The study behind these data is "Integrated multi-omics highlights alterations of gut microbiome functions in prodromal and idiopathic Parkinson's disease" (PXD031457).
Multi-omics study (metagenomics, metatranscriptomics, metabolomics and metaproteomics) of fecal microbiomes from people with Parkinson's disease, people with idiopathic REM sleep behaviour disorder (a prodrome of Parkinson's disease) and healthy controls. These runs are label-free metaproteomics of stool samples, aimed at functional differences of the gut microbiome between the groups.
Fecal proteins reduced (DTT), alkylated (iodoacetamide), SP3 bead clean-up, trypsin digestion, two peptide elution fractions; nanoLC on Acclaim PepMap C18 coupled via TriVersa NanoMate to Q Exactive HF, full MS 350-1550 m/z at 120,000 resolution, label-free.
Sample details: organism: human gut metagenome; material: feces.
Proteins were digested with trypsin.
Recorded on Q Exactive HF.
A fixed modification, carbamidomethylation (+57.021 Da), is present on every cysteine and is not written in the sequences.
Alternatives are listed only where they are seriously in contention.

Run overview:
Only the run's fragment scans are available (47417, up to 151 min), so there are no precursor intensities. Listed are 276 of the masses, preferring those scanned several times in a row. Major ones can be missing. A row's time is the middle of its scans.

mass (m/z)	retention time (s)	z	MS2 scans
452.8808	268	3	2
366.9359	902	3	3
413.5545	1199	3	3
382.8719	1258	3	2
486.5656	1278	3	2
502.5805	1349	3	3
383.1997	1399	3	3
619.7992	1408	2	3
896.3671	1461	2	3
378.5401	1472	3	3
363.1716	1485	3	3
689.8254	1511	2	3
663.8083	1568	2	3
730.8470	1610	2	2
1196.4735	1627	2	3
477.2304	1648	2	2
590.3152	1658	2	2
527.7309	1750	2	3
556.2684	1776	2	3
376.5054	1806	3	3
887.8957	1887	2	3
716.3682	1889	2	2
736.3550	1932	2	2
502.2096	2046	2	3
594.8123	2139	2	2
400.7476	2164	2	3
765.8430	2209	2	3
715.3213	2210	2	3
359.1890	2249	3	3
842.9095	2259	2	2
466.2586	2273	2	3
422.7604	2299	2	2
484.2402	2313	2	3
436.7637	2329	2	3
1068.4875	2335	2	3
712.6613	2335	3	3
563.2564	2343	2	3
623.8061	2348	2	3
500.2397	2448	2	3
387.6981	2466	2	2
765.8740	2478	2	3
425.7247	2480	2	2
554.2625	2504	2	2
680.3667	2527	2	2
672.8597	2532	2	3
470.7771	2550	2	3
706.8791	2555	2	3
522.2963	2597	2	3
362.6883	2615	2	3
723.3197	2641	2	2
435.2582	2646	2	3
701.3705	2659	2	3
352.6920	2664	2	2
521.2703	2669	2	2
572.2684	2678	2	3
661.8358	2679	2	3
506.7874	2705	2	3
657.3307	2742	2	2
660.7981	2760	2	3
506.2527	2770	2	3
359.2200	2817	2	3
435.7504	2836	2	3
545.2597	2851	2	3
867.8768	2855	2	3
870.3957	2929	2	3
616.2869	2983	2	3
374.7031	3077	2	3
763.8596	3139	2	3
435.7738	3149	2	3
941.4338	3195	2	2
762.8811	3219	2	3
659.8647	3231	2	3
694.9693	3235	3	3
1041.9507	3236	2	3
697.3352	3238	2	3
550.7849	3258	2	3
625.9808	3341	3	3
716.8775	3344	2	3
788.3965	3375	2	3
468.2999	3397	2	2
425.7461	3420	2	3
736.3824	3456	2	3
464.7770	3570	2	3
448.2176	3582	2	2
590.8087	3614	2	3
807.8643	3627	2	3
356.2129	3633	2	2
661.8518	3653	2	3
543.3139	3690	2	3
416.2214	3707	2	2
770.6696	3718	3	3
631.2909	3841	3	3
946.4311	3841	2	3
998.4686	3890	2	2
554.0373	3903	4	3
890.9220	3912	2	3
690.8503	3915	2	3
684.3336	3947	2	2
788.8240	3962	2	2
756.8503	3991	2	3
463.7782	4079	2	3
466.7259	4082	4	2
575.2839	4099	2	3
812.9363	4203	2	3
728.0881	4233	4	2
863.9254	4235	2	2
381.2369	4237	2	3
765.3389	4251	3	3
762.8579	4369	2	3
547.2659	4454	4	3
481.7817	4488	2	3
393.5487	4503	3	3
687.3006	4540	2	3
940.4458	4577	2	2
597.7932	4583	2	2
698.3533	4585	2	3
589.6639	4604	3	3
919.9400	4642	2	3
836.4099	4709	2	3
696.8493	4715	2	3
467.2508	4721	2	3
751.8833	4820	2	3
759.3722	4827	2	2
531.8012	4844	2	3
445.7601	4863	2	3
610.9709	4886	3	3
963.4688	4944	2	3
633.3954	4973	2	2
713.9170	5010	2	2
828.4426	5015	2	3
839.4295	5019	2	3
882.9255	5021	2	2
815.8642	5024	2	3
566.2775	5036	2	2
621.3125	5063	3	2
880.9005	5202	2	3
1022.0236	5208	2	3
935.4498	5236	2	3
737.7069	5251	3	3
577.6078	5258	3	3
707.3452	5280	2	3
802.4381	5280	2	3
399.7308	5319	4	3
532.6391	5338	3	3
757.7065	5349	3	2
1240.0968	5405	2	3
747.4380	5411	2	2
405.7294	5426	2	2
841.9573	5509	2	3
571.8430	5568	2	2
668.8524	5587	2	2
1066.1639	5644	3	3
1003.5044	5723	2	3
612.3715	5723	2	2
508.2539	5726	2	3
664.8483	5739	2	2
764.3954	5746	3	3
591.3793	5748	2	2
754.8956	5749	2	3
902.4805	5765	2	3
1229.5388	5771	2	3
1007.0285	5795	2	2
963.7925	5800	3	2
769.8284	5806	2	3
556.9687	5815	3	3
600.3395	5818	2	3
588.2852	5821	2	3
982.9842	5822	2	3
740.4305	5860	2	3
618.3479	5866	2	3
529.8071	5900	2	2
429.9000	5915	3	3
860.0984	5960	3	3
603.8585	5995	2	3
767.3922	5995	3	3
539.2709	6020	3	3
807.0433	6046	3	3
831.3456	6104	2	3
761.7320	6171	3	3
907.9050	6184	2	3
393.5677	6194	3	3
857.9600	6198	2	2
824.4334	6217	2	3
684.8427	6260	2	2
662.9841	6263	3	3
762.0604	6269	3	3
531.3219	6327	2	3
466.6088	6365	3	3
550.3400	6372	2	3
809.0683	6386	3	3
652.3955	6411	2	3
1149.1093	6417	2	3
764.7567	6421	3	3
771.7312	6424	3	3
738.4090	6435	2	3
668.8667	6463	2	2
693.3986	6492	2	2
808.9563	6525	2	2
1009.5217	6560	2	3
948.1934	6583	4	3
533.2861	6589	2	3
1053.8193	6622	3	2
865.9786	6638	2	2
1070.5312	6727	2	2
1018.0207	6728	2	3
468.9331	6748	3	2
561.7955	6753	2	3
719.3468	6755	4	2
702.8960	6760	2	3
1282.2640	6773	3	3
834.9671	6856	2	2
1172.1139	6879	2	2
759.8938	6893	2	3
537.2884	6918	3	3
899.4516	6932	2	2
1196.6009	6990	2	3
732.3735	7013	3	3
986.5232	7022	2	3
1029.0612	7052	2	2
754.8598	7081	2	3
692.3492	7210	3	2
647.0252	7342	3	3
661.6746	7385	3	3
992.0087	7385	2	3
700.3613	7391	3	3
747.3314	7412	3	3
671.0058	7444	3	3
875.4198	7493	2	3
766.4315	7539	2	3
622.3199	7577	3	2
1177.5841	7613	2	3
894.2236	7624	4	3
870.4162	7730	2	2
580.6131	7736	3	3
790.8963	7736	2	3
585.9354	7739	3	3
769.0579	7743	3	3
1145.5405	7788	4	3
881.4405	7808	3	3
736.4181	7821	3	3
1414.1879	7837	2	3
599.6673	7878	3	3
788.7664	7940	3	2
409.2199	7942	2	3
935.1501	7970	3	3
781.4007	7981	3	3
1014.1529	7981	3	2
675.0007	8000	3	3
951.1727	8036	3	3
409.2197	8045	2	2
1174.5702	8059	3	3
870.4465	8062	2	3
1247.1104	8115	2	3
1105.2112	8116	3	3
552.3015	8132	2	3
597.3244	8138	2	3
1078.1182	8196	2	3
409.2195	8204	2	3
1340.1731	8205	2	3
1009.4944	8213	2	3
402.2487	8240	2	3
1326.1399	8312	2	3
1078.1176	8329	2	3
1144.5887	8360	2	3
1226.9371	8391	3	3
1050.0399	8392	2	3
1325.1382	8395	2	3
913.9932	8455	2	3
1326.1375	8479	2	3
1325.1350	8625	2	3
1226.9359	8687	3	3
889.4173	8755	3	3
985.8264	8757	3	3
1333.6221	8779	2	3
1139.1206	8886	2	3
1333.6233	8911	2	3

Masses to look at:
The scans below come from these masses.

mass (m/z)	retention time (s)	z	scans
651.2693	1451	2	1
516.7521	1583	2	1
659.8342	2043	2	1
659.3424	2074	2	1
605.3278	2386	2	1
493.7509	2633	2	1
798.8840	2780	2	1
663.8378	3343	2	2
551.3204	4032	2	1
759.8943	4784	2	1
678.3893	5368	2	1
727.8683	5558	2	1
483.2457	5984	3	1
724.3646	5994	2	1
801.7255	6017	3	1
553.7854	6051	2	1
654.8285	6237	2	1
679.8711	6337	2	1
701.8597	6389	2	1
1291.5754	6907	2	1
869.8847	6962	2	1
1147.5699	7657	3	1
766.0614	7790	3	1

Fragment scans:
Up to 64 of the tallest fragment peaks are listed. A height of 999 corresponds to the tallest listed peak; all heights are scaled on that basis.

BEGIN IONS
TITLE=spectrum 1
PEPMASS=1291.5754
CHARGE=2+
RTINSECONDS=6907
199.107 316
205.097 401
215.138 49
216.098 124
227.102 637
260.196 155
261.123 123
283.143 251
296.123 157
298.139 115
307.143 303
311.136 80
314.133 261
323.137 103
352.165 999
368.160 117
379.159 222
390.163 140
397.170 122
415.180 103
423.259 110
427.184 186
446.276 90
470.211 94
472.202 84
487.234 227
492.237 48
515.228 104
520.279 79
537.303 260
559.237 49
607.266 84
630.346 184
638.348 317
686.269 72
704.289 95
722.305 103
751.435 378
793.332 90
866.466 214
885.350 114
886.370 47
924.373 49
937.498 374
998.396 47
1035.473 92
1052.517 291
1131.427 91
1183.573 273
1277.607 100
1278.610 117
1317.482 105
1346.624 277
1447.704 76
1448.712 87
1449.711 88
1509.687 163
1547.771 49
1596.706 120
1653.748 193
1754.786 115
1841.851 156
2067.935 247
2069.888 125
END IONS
Rank 1: FGFYPESTGSYYMDADLTNYIK [very high]
Peak identities:
ion	m/z
internal-PE-CO	199.11
b2	205.10
internal-LT	215.14
internal-TN	216.10
internal-PE	227.10
y2	260.20
internal-YP	261.12
internal-FY-CO	283.14
internal-PES-H2O	296.12
internal-FY	311.14
internal-PES	314.13
b3	352.17
internal-GFY	368.16
internal-TNY	379.16
internal-YPE	390.16
internal-PEST	415.18
y3	423.26
internal-PESTG	472.20
a4	487.23
b4	515.23
y4-NH3	520.28
y4	537.30
internal-PESTGS	559.24
y5	638.35
y6	751.44
y7	866.47
y8	937.50
y9	1052.52
y10	1183.57
y11	1346.62
y12	1509.69
y13	1596.71
y14	1653.75
y15	1754.79
y16	1841.85
y18	2067.94

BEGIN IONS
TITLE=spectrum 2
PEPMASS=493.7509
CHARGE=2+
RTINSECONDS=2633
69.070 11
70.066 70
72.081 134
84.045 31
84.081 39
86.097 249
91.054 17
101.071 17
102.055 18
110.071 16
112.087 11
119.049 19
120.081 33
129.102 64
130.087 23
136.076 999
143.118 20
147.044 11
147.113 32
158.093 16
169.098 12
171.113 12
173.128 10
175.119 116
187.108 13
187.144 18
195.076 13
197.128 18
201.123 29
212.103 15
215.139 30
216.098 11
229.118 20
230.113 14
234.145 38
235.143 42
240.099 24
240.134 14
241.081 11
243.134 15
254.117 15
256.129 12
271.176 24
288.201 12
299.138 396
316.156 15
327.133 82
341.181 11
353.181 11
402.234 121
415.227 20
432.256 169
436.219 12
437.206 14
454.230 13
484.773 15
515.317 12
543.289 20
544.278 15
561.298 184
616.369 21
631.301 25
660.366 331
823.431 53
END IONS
Rank 1: YYVEGSIR [very high]
Peak identities:
ion	m/z
imm(V)	72.08
imm(E-H2O)	84.05
imm(L/I)	86.10
imm(E)	102.06
imm(R-NH3)	112.09
imm(Y)	136.08
y1-NH3	158.09
internal-SI-CO	173.13
y1	175.12
internal-SI	201.12
internal-VE	229.12
y2-NH3	271.18
y2	288.20
a2	299.14
b2	327.13
y4-NH3	415.23
y4	432.26
y5-H2O	543.29
y5-NH3	544.28
y5	561.30
y6	660.37
y7	823.43

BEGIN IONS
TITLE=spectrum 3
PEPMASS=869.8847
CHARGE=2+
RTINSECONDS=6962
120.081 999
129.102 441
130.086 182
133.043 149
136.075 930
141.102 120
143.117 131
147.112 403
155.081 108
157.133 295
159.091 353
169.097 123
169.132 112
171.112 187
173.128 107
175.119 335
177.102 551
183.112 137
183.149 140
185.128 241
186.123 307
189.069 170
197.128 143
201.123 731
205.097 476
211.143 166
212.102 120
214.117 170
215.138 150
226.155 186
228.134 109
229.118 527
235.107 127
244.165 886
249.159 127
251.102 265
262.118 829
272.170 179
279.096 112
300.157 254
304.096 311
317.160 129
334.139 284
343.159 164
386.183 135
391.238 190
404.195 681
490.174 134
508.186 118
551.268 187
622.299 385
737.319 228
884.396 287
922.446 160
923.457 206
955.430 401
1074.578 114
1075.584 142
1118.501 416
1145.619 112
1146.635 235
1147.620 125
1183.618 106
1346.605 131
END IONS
Rank 1: GFGMDIYAFDAFCPK [very high]
Peak identities:
ion	m/z
imm(F)	120.08
y1-H2O	129.10
y1-NH3	130.09
imm(C(cam))	133.04
imm(Y)	136.08
y1	147.11
a2	177.10
internal-GM	189.07
internal-DI-CO	201.12
b2	205.10
y2-H2O	226.16
internal-DI	229.12
internal-YA	235.11
y2	244.17
b3	262.12
internal-GMD	304.10
internal-AFD	334.14
y3-H2O	386.18
y3	404.20
b5-H2O	490.17
b5	508.19
y4	551.27
y5	622.30
y7	884.40
y8	955.43
y9	1118.50
y11	1346.61

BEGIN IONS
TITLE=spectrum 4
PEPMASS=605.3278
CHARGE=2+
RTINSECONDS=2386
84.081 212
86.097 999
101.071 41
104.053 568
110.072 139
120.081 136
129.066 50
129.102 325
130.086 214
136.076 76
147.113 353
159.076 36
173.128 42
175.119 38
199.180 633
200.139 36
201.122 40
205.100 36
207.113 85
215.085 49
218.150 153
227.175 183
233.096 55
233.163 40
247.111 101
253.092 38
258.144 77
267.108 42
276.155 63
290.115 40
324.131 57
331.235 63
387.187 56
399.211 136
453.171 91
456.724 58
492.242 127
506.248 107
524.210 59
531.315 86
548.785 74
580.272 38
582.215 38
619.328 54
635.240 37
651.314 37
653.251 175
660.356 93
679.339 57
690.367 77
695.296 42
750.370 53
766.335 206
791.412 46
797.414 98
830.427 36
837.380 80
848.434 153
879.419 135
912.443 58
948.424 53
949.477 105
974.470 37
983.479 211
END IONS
Rank 1: LIADHEAELAK [very high]
Peak identities:
ion	m/z
imm(K-NH3)	84.08
imm(L/I)	86.10
imm(H)	110.07
y1-H2O	129.10
y1-NH3	130.09
y1	147.11
a2	199.18
y2-H2O	200.14
y2-NH3	201.12
y2	218.15
b2	227.18
internal-DH	253.09
internal-HE	267.11
internal-ADH	324.13
y3	331.24
y7²⁺	399.21
internal-ADHE	453.17
y8²⁺	456.72
y9²⁺	492.24
y5	531.32
y10²⁺	548.79
y6	660.36
b6	679.34
y7	797.41
b8	879.42
y8	912.44
y9	983.48
Probably mixed in: AGMTGTALTEEK [z=2] - b2 129.07, y2 276.16, y4 506.25, y5 619.33, y6 690.37, y7 791.41, y8 848.43, y9 949.48

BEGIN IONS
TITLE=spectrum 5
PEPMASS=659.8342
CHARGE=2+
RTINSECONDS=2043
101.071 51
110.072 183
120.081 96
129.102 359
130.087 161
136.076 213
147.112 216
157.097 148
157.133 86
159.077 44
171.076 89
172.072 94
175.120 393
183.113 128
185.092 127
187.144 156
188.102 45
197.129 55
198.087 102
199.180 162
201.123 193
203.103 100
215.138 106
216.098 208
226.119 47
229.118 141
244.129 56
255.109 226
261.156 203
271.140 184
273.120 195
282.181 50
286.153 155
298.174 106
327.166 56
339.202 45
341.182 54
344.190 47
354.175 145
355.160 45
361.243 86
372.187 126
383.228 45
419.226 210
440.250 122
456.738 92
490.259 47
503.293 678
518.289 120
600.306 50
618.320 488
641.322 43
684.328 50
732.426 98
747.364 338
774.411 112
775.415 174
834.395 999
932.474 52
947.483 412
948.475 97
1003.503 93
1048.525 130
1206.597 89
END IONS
Rank 1: VGNTLSEN[+0.9840]GTVAR [very high]
Peak identities:
ion	m/z
a2	129.10
b2	157.10
internal-GT	159.08
internal-GN	172.07
y1	175.12
internal-LS-H2O	183.11
internal-TL-CO	187.14
internal-NT-CO	188.10
internal-TL-H2O	197.13
internal-NT-H2O	198.09
internal-LS	201.12
internal-TL	215.14
internal-NT	216.10
internal-GNT-H2O	255.11
b3	271.14
internal-GNT	273.12
a4	344.19
b4-H2O	354.18
b4-NH3	355.16
b4	372.19
y5	503.29
y6-H2O	600.31
y6	618.32
y7	747.36
y8	834.40
y9	947.48
y10	1048.53

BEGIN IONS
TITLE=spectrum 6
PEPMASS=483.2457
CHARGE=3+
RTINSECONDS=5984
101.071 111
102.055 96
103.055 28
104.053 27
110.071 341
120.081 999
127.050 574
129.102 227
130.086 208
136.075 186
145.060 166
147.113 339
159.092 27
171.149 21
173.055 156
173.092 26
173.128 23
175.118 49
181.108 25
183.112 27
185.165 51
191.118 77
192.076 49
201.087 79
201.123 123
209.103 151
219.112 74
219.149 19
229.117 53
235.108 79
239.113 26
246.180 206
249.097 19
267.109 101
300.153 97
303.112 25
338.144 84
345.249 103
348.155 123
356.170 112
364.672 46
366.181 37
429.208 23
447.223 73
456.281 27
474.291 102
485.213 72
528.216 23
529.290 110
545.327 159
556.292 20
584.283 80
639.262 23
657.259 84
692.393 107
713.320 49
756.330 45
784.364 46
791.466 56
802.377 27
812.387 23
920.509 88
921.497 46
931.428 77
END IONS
Rank 1: GDFAHEVFAEVVK [very high]
Peak identities:
ion	m/z
imm(E)	102.06
imm(H)	110.07
imm(F)	120.08
y1-H2O	129.10
y1-NH3	130.09
a2	145.06
y1	147.11
b2	173.06
internal-AE-CO	173.09
y3²⁺	173.13
internal-AH-CO	181.11
internal-FA-CO	191.12
internal-AE	201.09
internal-EV-CO	201.12
internal-AH	209.10
internal-FA	219.11
internal-EV	229.12
internal-HE-CO	239.11
y2	246.18
internal-HE-H2O	249.10
internal-HE	267.11
internal-AEV	300.15
internal-AHE	338.14
y3	345.25
internal-FAE	348.16
internal-FAH	356.17
internal-EVFA	447.22
y4-H2O	456.28
y4	474.29
internal-FAHE	485.21
b5	528.22
y9²⁺	529.29
y5	545.33
y10-NH3²⁺	556.29
b6	657.26
y6	692.39
b7	756.33
y7	791.47
y8	920.51

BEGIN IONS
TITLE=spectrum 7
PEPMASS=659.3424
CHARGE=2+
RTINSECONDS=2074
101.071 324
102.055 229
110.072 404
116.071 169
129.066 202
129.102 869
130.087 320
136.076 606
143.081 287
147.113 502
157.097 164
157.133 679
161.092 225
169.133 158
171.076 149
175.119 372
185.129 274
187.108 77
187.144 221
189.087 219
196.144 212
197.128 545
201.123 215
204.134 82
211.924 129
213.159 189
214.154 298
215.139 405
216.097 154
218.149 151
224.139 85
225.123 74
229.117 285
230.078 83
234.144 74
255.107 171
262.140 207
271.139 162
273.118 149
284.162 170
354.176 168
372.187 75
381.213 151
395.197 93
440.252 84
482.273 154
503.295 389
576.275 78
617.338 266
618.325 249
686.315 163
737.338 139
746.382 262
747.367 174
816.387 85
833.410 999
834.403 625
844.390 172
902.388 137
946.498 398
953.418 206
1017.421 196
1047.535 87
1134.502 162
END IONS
Against scan 5, the neutral mass is about 0.98 Da lighter. Recurring here: that scan's b2, b3, b4, y1 and y5. Shifted by that mass: scan 5's y6 to 617.34, y7 to 746.38, y8 to 833.41, y9 to 946.50, y10 to 1047.54.
Rank 1: VGNTLSENGTVAR [very high]
Peak identities:
ion	m/z
imm(E)	102.06
a2	129.10
b2	157.10
y1	175.12
internal-GNT-H2O	255.11
b3	271.14
internal-GNT	273.12
b4-H2O	354.18
b4	372.19
y5	503.30
y6	617.34
y7	746.38
y8-NH3	816.39
y8	833.41
y9	946.50
y10	1047.54

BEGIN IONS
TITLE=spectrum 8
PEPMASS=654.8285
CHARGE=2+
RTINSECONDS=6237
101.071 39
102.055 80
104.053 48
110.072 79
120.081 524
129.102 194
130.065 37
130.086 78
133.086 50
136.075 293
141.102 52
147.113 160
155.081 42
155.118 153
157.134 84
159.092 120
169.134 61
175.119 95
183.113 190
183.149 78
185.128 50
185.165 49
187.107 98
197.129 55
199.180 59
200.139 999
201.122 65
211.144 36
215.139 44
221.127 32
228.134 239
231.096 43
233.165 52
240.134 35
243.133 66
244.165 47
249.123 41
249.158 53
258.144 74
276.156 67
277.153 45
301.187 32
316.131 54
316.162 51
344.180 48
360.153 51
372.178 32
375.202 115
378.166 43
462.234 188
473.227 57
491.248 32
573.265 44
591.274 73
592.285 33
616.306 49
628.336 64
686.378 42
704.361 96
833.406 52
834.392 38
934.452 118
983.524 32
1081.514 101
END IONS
Rank 1: NLFTELEWEK [very high]
Peak identities:
ion	m/z
imm(E)	102.06
imm(F)	120.08
y1-H2O	129.10
y1-NH3	130.09
y1	147.11
imm(W)	159.09
a2	200.14
internal-EL-CO	215.14
internal-FT-CO	221.13
b2	228.13
internal-TE	231.10
internal-EL	243.13
internal-FT	249.12
y2-H2O	258.14
y2	276.16
internal-EW	316.13
internal-TEL	344.18
internal-FTE-H2O	360.15
internal-ELE	372.18
b3	375.20
internal-FTE	378.17
y3	462.23
internal-TELE	473.23
internal-LFTE	491.25
y4-H2O	573.27
y4	591.27
y5	704.36
y6	833.41
y7	934.45
y8	1081.51

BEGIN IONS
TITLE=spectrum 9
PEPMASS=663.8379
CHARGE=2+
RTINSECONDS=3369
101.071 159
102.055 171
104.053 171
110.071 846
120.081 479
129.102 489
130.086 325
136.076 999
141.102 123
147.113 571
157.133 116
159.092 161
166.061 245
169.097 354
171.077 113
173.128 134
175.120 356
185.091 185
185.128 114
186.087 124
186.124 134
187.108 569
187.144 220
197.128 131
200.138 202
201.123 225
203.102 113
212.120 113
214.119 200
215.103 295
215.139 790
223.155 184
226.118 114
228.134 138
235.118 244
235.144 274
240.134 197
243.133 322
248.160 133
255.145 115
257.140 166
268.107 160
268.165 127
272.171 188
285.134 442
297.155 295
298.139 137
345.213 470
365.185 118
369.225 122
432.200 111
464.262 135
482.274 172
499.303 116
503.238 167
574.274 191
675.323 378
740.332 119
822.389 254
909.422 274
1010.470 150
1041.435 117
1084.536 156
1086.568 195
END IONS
Rank 1: IEDTSWIHPTK [very high]
Peak identities:
ion	m/z
imm(E)	102.06
imm(H)	110.07
y1-H2O	129.10
y1-NH3	130.09
y1	147.11
imm(W)	159.09
a2	215.14
b2	243.13
y2	248.16
y3	345.21
y4-H2O	464.26
y4	482.27
y9	1084.54

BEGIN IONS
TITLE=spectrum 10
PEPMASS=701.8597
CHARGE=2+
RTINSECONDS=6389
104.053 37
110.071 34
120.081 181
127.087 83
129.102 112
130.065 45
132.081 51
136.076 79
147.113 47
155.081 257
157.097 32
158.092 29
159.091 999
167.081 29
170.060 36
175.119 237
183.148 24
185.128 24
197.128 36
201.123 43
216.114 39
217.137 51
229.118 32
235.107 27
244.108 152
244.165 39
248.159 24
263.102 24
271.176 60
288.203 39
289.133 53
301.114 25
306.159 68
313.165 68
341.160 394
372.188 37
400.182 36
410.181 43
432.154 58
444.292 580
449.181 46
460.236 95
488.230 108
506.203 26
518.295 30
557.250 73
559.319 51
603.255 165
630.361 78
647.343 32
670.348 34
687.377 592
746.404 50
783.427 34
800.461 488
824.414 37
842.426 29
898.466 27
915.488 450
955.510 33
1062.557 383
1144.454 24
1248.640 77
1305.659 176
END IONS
Rank 1: PGWFDIGADGVIR [very high]
Peak identities:
ion	m/z
imm(F)	120.08
a2	127.09
internal-GV-CO	129.10
b2	155.08
internal-GV	157.10
y1-NH3	158.09
imm(W)	159.09
y1	175.12
internal-DI-CO	201.12
internal-GW-CO	216.11
internal-DI	229.12
internal-FD-CO	235.11
internal-GW	244.11
internal-FD	263.10
y2-NH3	271.18
y2	288.20
internal-GADG	301.11
a3	313.17
b3	341.16
y4	444.29
internal-WFD	449.18
a4	460.24
b4	488.23
internal-GWFD	506.20
y5	559.32
b5	603.26
y6	630.36
y7-NH3	670.35
y7	687.38
y8	800.46
y9-NH3	898.47
y9	915.49
y10	1062.56
y11	1248.64
y12	1305.66

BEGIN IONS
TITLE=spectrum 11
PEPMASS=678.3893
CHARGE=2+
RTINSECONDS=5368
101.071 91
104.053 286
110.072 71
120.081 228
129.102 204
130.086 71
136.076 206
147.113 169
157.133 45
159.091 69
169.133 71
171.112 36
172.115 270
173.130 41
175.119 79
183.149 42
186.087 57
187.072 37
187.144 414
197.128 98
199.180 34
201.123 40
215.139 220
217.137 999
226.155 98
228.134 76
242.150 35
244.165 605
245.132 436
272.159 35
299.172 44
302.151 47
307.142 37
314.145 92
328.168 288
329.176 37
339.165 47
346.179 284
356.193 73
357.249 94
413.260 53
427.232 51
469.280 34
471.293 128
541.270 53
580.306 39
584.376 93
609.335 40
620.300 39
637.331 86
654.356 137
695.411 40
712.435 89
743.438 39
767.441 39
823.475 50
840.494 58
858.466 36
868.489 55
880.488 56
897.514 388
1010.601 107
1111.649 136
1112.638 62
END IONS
Rank 1: MLTLGQQLNLPK [very high]
Peak identities:
ion	m/z
imm(Q)	101.07
imm(M)	104.05
y1-H2O	129.10
y1-NH3	130.09
y1	147.11
internal-LG	171.11
internal-GQ	186.09
internal-LT-CO	187.14
internal-LT-H2O	197.13
internal-LT	215.14
a2	217.14
y2-H2O	226.16
internal-LN	228.13
internal-QL	242.15
y2	244.17
b2	245.13
internal-TLG	272.16
internal-LGQ	299.17
internal-GQQ	314.15
b3-H2O	328.17
b3	346.18
internal-QLN	356.19
y3	357.25
internal-LGQQ	427.23
internal-QLNL	469.28
y4	471.29
y5	584.38
y6-NH3	695.41
y6	712.44
y7	840.49
y8-NH3	880.49
y8	897.51
y9	1010.60
y10	1111.65

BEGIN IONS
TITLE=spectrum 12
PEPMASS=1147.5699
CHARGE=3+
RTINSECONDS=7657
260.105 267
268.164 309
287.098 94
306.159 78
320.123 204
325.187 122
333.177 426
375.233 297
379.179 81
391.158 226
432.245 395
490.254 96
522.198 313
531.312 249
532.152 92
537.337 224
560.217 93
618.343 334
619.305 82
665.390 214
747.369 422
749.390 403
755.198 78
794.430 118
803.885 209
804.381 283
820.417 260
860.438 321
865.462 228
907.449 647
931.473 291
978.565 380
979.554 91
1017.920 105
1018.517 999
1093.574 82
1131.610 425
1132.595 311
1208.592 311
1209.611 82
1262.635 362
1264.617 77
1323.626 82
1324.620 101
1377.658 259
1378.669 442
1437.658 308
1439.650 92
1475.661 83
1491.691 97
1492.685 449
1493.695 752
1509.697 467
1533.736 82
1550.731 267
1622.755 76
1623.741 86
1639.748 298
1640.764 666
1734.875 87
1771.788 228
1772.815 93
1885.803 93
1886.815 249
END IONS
Rank 1: unidentified

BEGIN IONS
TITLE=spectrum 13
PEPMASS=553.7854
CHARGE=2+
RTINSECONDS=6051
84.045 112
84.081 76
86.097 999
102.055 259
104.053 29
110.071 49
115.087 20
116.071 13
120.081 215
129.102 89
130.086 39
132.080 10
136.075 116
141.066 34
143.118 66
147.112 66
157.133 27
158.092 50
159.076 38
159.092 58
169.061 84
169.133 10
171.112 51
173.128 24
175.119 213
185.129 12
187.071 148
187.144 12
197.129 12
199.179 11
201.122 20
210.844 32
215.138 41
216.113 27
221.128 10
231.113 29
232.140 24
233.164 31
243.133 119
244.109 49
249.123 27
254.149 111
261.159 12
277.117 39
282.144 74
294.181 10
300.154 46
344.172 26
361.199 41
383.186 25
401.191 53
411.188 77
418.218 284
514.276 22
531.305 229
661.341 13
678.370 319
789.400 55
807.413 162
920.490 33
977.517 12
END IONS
Rank 1: EGLEFLGWR [very high]
Peak identities:
ion	m/z
imm(E-H2O)	84.05
imm(L/I)	86.10
a1	102.06
imm(F)	120.08
internal-GL-CO	143.12
y1-NH3	158.09
a2	159.08
imm(W)	159.09
b2-H2O	169.06
internal-GL	171.11
y1	175.12
b2	187.07
internal-LE-CO	215.14
internal-GW-CO	216.11
internal-FL-CO	233.16
internal-LE	243.13
internal-GW	244.11
internal-EF-CO	249.12
internal-FL	261.16
internal-EF	277.12
b3-H2O	282.14
b3	300.15
y2-NH3	344.17
y2	361.20
y3-NH3	401.19
b4-H2O	411.19
y3	418.22
y4-NH3	514.28
y4	531.31
y5-NH3	661.34
y5	678.37
y6-H2O	789.40
y6	807.41
y7	920.49
y8	977.52

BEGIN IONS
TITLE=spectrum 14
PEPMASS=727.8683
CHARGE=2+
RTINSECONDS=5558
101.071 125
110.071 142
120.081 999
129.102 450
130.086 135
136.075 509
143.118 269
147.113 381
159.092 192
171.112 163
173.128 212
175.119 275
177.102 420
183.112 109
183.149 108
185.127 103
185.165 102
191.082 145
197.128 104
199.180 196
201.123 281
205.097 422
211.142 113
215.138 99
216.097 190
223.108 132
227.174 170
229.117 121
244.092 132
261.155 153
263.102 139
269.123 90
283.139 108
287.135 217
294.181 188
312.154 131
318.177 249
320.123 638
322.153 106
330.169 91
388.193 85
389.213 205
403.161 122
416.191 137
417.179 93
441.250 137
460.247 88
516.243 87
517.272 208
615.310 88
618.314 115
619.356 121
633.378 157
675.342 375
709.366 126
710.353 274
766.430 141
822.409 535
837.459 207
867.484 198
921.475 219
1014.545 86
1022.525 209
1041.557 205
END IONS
Rank 1: GFDLTVFGTGAAGNK [very high]
Peak identities:
ion	m/z
imm(F)	120.08
y1-H2O	129.10
y1-NH3	130.09
y1	147.11
internal-TV-CO	173.13
a2	177.10
internal-TV-H2O	183.11
internal-LT-H2O	197.13
internal-TV	201.12
b2	205.10
internal-LT	215.14
internal-GTG	216.10
internal-DL	229.12
y2	261.16
internal-FD	263.10
internal-GTGA	287.14
y3	318.18
b3	320.12
y4	389.21
y5	460.25
b5-H2O	516.24
y6	517.27
b6-H2O	615.31
y7	618.31
y8	675.34
y9	822.41
y10	921.48
y11	1022.53

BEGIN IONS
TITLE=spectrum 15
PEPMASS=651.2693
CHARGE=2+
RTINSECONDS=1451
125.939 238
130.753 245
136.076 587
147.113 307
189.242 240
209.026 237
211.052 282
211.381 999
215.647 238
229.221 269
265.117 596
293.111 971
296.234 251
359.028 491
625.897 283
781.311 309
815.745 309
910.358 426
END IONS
Rank 1: YEVEGSENCSK [high]
Peak identities:
ion	m/z
imm(Y)	136.08
y1	147.11
a2	265.12
b2	293.11
y7	781.31
y8	910.36

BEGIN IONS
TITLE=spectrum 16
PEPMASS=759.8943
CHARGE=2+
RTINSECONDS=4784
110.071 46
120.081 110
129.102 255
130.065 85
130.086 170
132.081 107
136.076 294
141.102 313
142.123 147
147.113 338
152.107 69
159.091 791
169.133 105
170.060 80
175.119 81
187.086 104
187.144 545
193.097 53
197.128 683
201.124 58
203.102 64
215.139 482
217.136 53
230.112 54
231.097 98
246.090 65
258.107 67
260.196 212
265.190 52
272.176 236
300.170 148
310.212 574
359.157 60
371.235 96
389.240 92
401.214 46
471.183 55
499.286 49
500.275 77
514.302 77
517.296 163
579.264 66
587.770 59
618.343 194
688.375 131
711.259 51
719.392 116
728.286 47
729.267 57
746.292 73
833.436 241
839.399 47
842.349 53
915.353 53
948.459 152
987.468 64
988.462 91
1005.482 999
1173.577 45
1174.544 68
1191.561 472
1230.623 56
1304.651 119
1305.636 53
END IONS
Rank 1: LTLWGDNTTQEIK [very high]
Peak identities:
ion	m/z
y1-H2O	129.10
y1-NH3	130.09
y1	147.11
imm(W)	159.09
a2	187.14
b2-H2O	197.13
internal-TT	203.10
b2	215.14
internal-TQ	230.11
internal-QE	258.11
y2	260.20
internal-LW-CO	272.18
internal-LW	300.17
b3-H2O	310.21
internal-TQE	359.16
y3	389.24
y4-H2O	499.29
y4-NH3	500.28
b4	514.30
y4	517.30
y10-NH3²⁺	587.77
y5	618.34
y6	719.39
y7	833.44
y8	948.46
y9-H2O	987.47
y9-NH3	988.46
y9	1005.48
y10-NH3	1174.54
y10	1191.56
y11	1304.65

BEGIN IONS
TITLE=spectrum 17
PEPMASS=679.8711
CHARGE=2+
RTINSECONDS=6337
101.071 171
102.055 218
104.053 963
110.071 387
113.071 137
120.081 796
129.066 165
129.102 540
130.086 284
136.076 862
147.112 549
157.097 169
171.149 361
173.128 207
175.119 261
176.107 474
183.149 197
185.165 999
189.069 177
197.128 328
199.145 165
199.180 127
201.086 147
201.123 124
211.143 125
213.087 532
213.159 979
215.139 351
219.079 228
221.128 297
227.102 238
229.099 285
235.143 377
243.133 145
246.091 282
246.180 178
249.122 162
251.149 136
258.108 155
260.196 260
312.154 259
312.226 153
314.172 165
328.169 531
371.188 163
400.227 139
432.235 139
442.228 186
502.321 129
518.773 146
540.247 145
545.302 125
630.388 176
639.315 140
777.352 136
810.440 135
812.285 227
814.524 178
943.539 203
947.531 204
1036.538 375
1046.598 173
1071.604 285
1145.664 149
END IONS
Rank 1: VGMGAEAIQELLK [very high]
Peak identities:
ion	m/z
imm(Q)	101.07
imm(E)	102.06
imm(M)	104.05
a2	129.10
y1-NH3	130.09
y1	147.11
b2	157.10
y2	260.20
y4	502.32
y5	630.39
y8	943.54
y10	1071.60

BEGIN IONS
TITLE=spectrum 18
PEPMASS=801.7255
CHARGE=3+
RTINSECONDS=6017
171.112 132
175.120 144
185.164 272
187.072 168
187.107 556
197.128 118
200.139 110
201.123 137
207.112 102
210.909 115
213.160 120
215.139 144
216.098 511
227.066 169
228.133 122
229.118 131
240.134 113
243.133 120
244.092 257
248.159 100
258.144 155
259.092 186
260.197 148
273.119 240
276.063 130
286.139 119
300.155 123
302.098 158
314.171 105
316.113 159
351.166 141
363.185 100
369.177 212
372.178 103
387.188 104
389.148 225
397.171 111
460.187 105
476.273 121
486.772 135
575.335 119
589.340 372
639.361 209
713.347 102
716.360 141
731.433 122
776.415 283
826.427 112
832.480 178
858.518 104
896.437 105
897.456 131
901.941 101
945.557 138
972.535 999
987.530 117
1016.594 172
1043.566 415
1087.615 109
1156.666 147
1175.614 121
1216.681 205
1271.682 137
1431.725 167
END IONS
Rank 1: SVEDGIEELCDLAPVHNAGHLK [high]
Peak identities:
ion	m/z
b2	187.11
y2	260.20
internal-DGI	286.14
internal-GIE	300.16
internal-EDG	302.10
internal-IEE	372.18
internal-LCD	389.15
internal-CDLA	460.19
y9²⁺	486.77
y6	639.36
y13²⁺	716.36
y7	776.42
y16²⁺	901.94
y9	972.54
y10	1043.57
y11	1156.67
y12	1271.68
y13	1431.73

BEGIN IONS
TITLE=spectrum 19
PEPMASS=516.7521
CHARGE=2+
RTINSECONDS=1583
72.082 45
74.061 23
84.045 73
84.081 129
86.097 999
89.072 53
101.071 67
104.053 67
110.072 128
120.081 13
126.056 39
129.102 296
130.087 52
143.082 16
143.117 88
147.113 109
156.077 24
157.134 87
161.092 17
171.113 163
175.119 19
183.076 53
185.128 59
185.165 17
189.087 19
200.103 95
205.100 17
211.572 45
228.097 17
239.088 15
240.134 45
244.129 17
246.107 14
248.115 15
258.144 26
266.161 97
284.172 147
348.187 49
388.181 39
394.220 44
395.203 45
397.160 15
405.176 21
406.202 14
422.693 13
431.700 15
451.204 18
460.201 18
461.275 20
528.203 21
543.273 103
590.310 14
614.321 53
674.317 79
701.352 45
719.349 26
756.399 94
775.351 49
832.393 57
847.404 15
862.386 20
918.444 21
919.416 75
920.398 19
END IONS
Rank 1: LGSTMMQHK [very high]
Peak identities:
ion	m/z
imm(T)	74.06
imm(Q-NH3)	84.05
imm(K-NH3)	84.08
imm(L/I)	86.10
imm(Q)	101.07
imm(M)	104.05
imm(H)	110.07
y1-H2O	129.10
y1-NH3	130.09
a2	143.12
y1	147.11
internal-ST-CO	161.09
b2	171.11
internal-ST	189.09
internal-GST-H2O	228.10
b3-H2O	240.13
internal-GST	246.11
b3	258.14
y2-H2O	266.16
y2	284.17
y6²⁺	388.18
y3-H2O	394.22
y3-NH3	395.20
y7-H2O²⁺	422.69
y7²⁺	431.70
y8-H2O²⁺	451.20
y8²⁺	460.20
internal-MMQH	528.20
y4	543.27
y5	674.32
y6	775.35
y7	862.39
y8	919.42

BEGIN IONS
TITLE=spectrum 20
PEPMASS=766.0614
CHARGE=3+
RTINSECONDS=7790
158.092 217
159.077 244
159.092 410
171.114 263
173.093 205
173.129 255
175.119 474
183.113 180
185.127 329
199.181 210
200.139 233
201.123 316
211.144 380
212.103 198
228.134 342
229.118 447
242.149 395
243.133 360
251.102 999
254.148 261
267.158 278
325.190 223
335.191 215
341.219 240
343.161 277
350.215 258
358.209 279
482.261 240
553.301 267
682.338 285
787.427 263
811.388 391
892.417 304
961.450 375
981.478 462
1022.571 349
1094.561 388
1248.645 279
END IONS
Rank 1: DYNLNDILLQLGIEEAFTSK [high]
Peak identities:
ion	m/z
y3-H2O²⁺	159.09
a2	251.10
y3	335.19
internal-LND	343.16
y4	482.26
y5	553.30
y6	682.34
y7	811.39
b8	961.45
y9	981.48
y10	1094.56

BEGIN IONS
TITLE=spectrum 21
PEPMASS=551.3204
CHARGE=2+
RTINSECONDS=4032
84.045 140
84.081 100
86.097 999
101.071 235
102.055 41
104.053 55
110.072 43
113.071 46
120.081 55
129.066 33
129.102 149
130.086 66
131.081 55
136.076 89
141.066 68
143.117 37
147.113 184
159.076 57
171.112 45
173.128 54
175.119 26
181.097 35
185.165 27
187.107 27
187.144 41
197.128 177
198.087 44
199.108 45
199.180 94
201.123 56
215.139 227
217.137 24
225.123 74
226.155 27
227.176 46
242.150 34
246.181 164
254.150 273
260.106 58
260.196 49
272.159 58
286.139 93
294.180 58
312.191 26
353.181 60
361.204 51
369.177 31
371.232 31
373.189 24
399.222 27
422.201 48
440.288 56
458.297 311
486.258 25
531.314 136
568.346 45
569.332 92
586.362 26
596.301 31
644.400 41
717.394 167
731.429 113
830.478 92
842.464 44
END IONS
Rank 1: GTLLMQPTIK [very high]
Peak identities:
ion	m/z
imm(Q-NH3)	84.05
imm(K-NH3)	84.08
imm(L/I)	86.10
imm(Q)	101.07
imm(M)	104.05
y1-H2O	129.10
y1-NH3	130.09
a2	131.08
b2-H2O	141.07
y1	147.11
b2	159.08
internal-PT-CO	171.11
internal-PT-H2O	181.10
internal-TL-CO	187.14
internal-TL-H2O	197.13
internal-PT	199.11
internal-LL-CO	199.18
internal-TL	215.14
internal-LL	227.18
b3-H2O	254.15
internal-MQ	260.11
y2	260.20
b3	272.16
internal-PTI-H2O	294.18
internal-PTI	312.19
internal-LMQ	373.19
y4-H2O	440.29
y4	458.30
y5-H2O	568.35
y5-NH3	569.33
y6	717.39
y7	830.48

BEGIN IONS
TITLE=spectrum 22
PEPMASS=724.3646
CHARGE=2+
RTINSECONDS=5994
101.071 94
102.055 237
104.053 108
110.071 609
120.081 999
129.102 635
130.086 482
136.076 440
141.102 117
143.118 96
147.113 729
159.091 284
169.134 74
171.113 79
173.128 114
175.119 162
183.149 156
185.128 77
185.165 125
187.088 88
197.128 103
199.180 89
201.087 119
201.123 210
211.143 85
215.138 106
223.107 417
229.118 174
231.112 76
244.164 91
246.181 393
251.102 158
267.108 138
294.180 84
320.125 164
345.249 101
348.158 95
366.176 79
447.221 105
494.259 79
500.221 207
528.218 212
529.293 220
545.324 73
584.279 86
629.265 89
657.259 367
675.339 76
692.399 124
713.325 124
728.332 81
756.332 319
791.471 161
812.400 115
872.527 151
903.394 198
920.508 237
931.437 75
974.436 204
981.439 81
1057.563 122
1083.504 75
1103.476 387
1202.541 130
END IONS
The same neutral mass as scan 6, in a different charge state and at about the same time. The peaks in common include that scan's y1, y2, y3, y5, y6, y7, y8 and y9²⁺.
Rank 1: GDFAHEVFAEVVK [very high]
Peak identities:
ion	m/z
imm(E)	102.06
imm(H)	110.07
imm(F)	120.08
y1-H2O	129.10
y1-NH3	130.09
y1	147.11
internal-AE	201.09
internal-EV-CO	201.12
internal-EV	229.12
y2	246.18
internal-HE	267.11
b3	320.13
y3	345.25
internal-HEV	366.18
internal-EVFA	447.22
a5	500.22
b5	528.22
y9²⁺	529.29
y5	545.32
a6	629.27
b6	657.26
y6	692.40
a7	728.33
b7	756.33
y7	791.47
b8	903.39
y8	920.51
b9	974.44
y9	1057.56
b10	1103.48
b11	1202.54

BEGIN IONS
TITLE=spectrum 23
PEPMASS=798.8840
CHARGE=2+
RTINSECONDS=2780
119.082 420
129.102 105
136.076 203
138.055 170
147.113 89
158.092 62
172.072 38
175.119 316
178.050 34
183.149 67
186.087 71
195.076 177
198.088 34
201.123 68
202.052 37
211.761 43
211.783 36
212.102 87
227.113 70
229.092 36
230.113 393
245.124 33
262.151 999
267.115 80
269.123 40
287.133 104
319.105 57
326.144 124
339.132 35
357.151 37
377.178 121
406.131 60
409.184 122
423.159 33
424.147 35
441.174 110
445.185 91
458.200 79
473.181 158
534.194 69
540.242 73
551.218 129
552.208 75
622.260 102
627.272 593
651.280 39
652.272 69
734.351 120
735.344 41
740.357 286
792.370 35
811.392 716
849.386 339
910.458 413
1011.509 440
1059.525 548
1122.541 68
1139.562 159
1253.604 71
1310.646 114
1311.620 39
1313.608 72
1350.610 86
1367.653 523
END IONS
Rank 1: TQGGNQTVAISYDSR [very high]
Peak identities:
ion	m/z
imm(Y)	136.08
y1-NH3	158.09
internal-GN	172.07
y1	175.12
internal-QG	186.09
internal-TV	201.12
b2-H2O	212.10
internal-GGN	229.09
b2	230.11
y2-NH3	245.12
y2	262.15
b3-H2O	269.12
b3	287.13
b4-H2O	326.14
internal-QGGN	357.15
y3	377.18
b5-NH3	441.17
b5	458.20
y4	540.24
y5	627.27
y6	740.36
y7	811.39
y8	910.46
y9	1011.51
y10-NH3	1122.54
y10	1139.56
y11	1253.60
y12	1310.65
y13-NH3	1350.61
y13	1367.65

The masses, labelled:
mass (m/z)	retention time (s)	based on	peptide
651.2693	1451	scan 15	YEVEGSENCSK
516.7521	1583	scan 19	LGSTMMQHK
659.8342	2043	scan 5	VGNTLSEN[+0.9840]GTVAR
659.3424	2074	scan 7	VGNTLSENGTVAR
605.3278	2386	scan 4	LIADHEAELAK
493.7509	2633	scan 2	YYVEGSIR
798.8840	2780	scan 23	TQGGNQTVAISYDSR
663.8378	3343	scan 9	IEDTSWIHPTK
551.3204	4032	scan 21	GTLLMQPTIK
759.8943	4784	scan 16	LTLWGDNTTQEIK
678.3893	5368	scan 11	MLTLGQQLNLPK
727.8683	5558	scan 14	GFDLTVFGTGAAGNK
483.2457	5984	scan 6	GDFAHEVFAEVVK
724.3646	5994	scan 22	GDFAHEVFAEVVK
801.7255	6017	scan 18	SVEDGIEELCDLAPVHNAGHLK
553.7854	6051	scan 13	EGLEFLGWR
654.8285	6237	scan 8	NLFTELEWEK
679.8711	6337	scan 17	VGMGAEAIQELLK
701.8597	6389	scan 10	PGWFDIGADGVIR
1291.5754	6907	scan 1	FGFYPESTGSYYMDADLTNYIK
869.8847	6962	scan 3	GFGMDIYAFDAFCPK
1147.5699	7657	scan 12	unknown
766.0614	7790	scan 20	DYNLNDILLQLGIEEAFTSK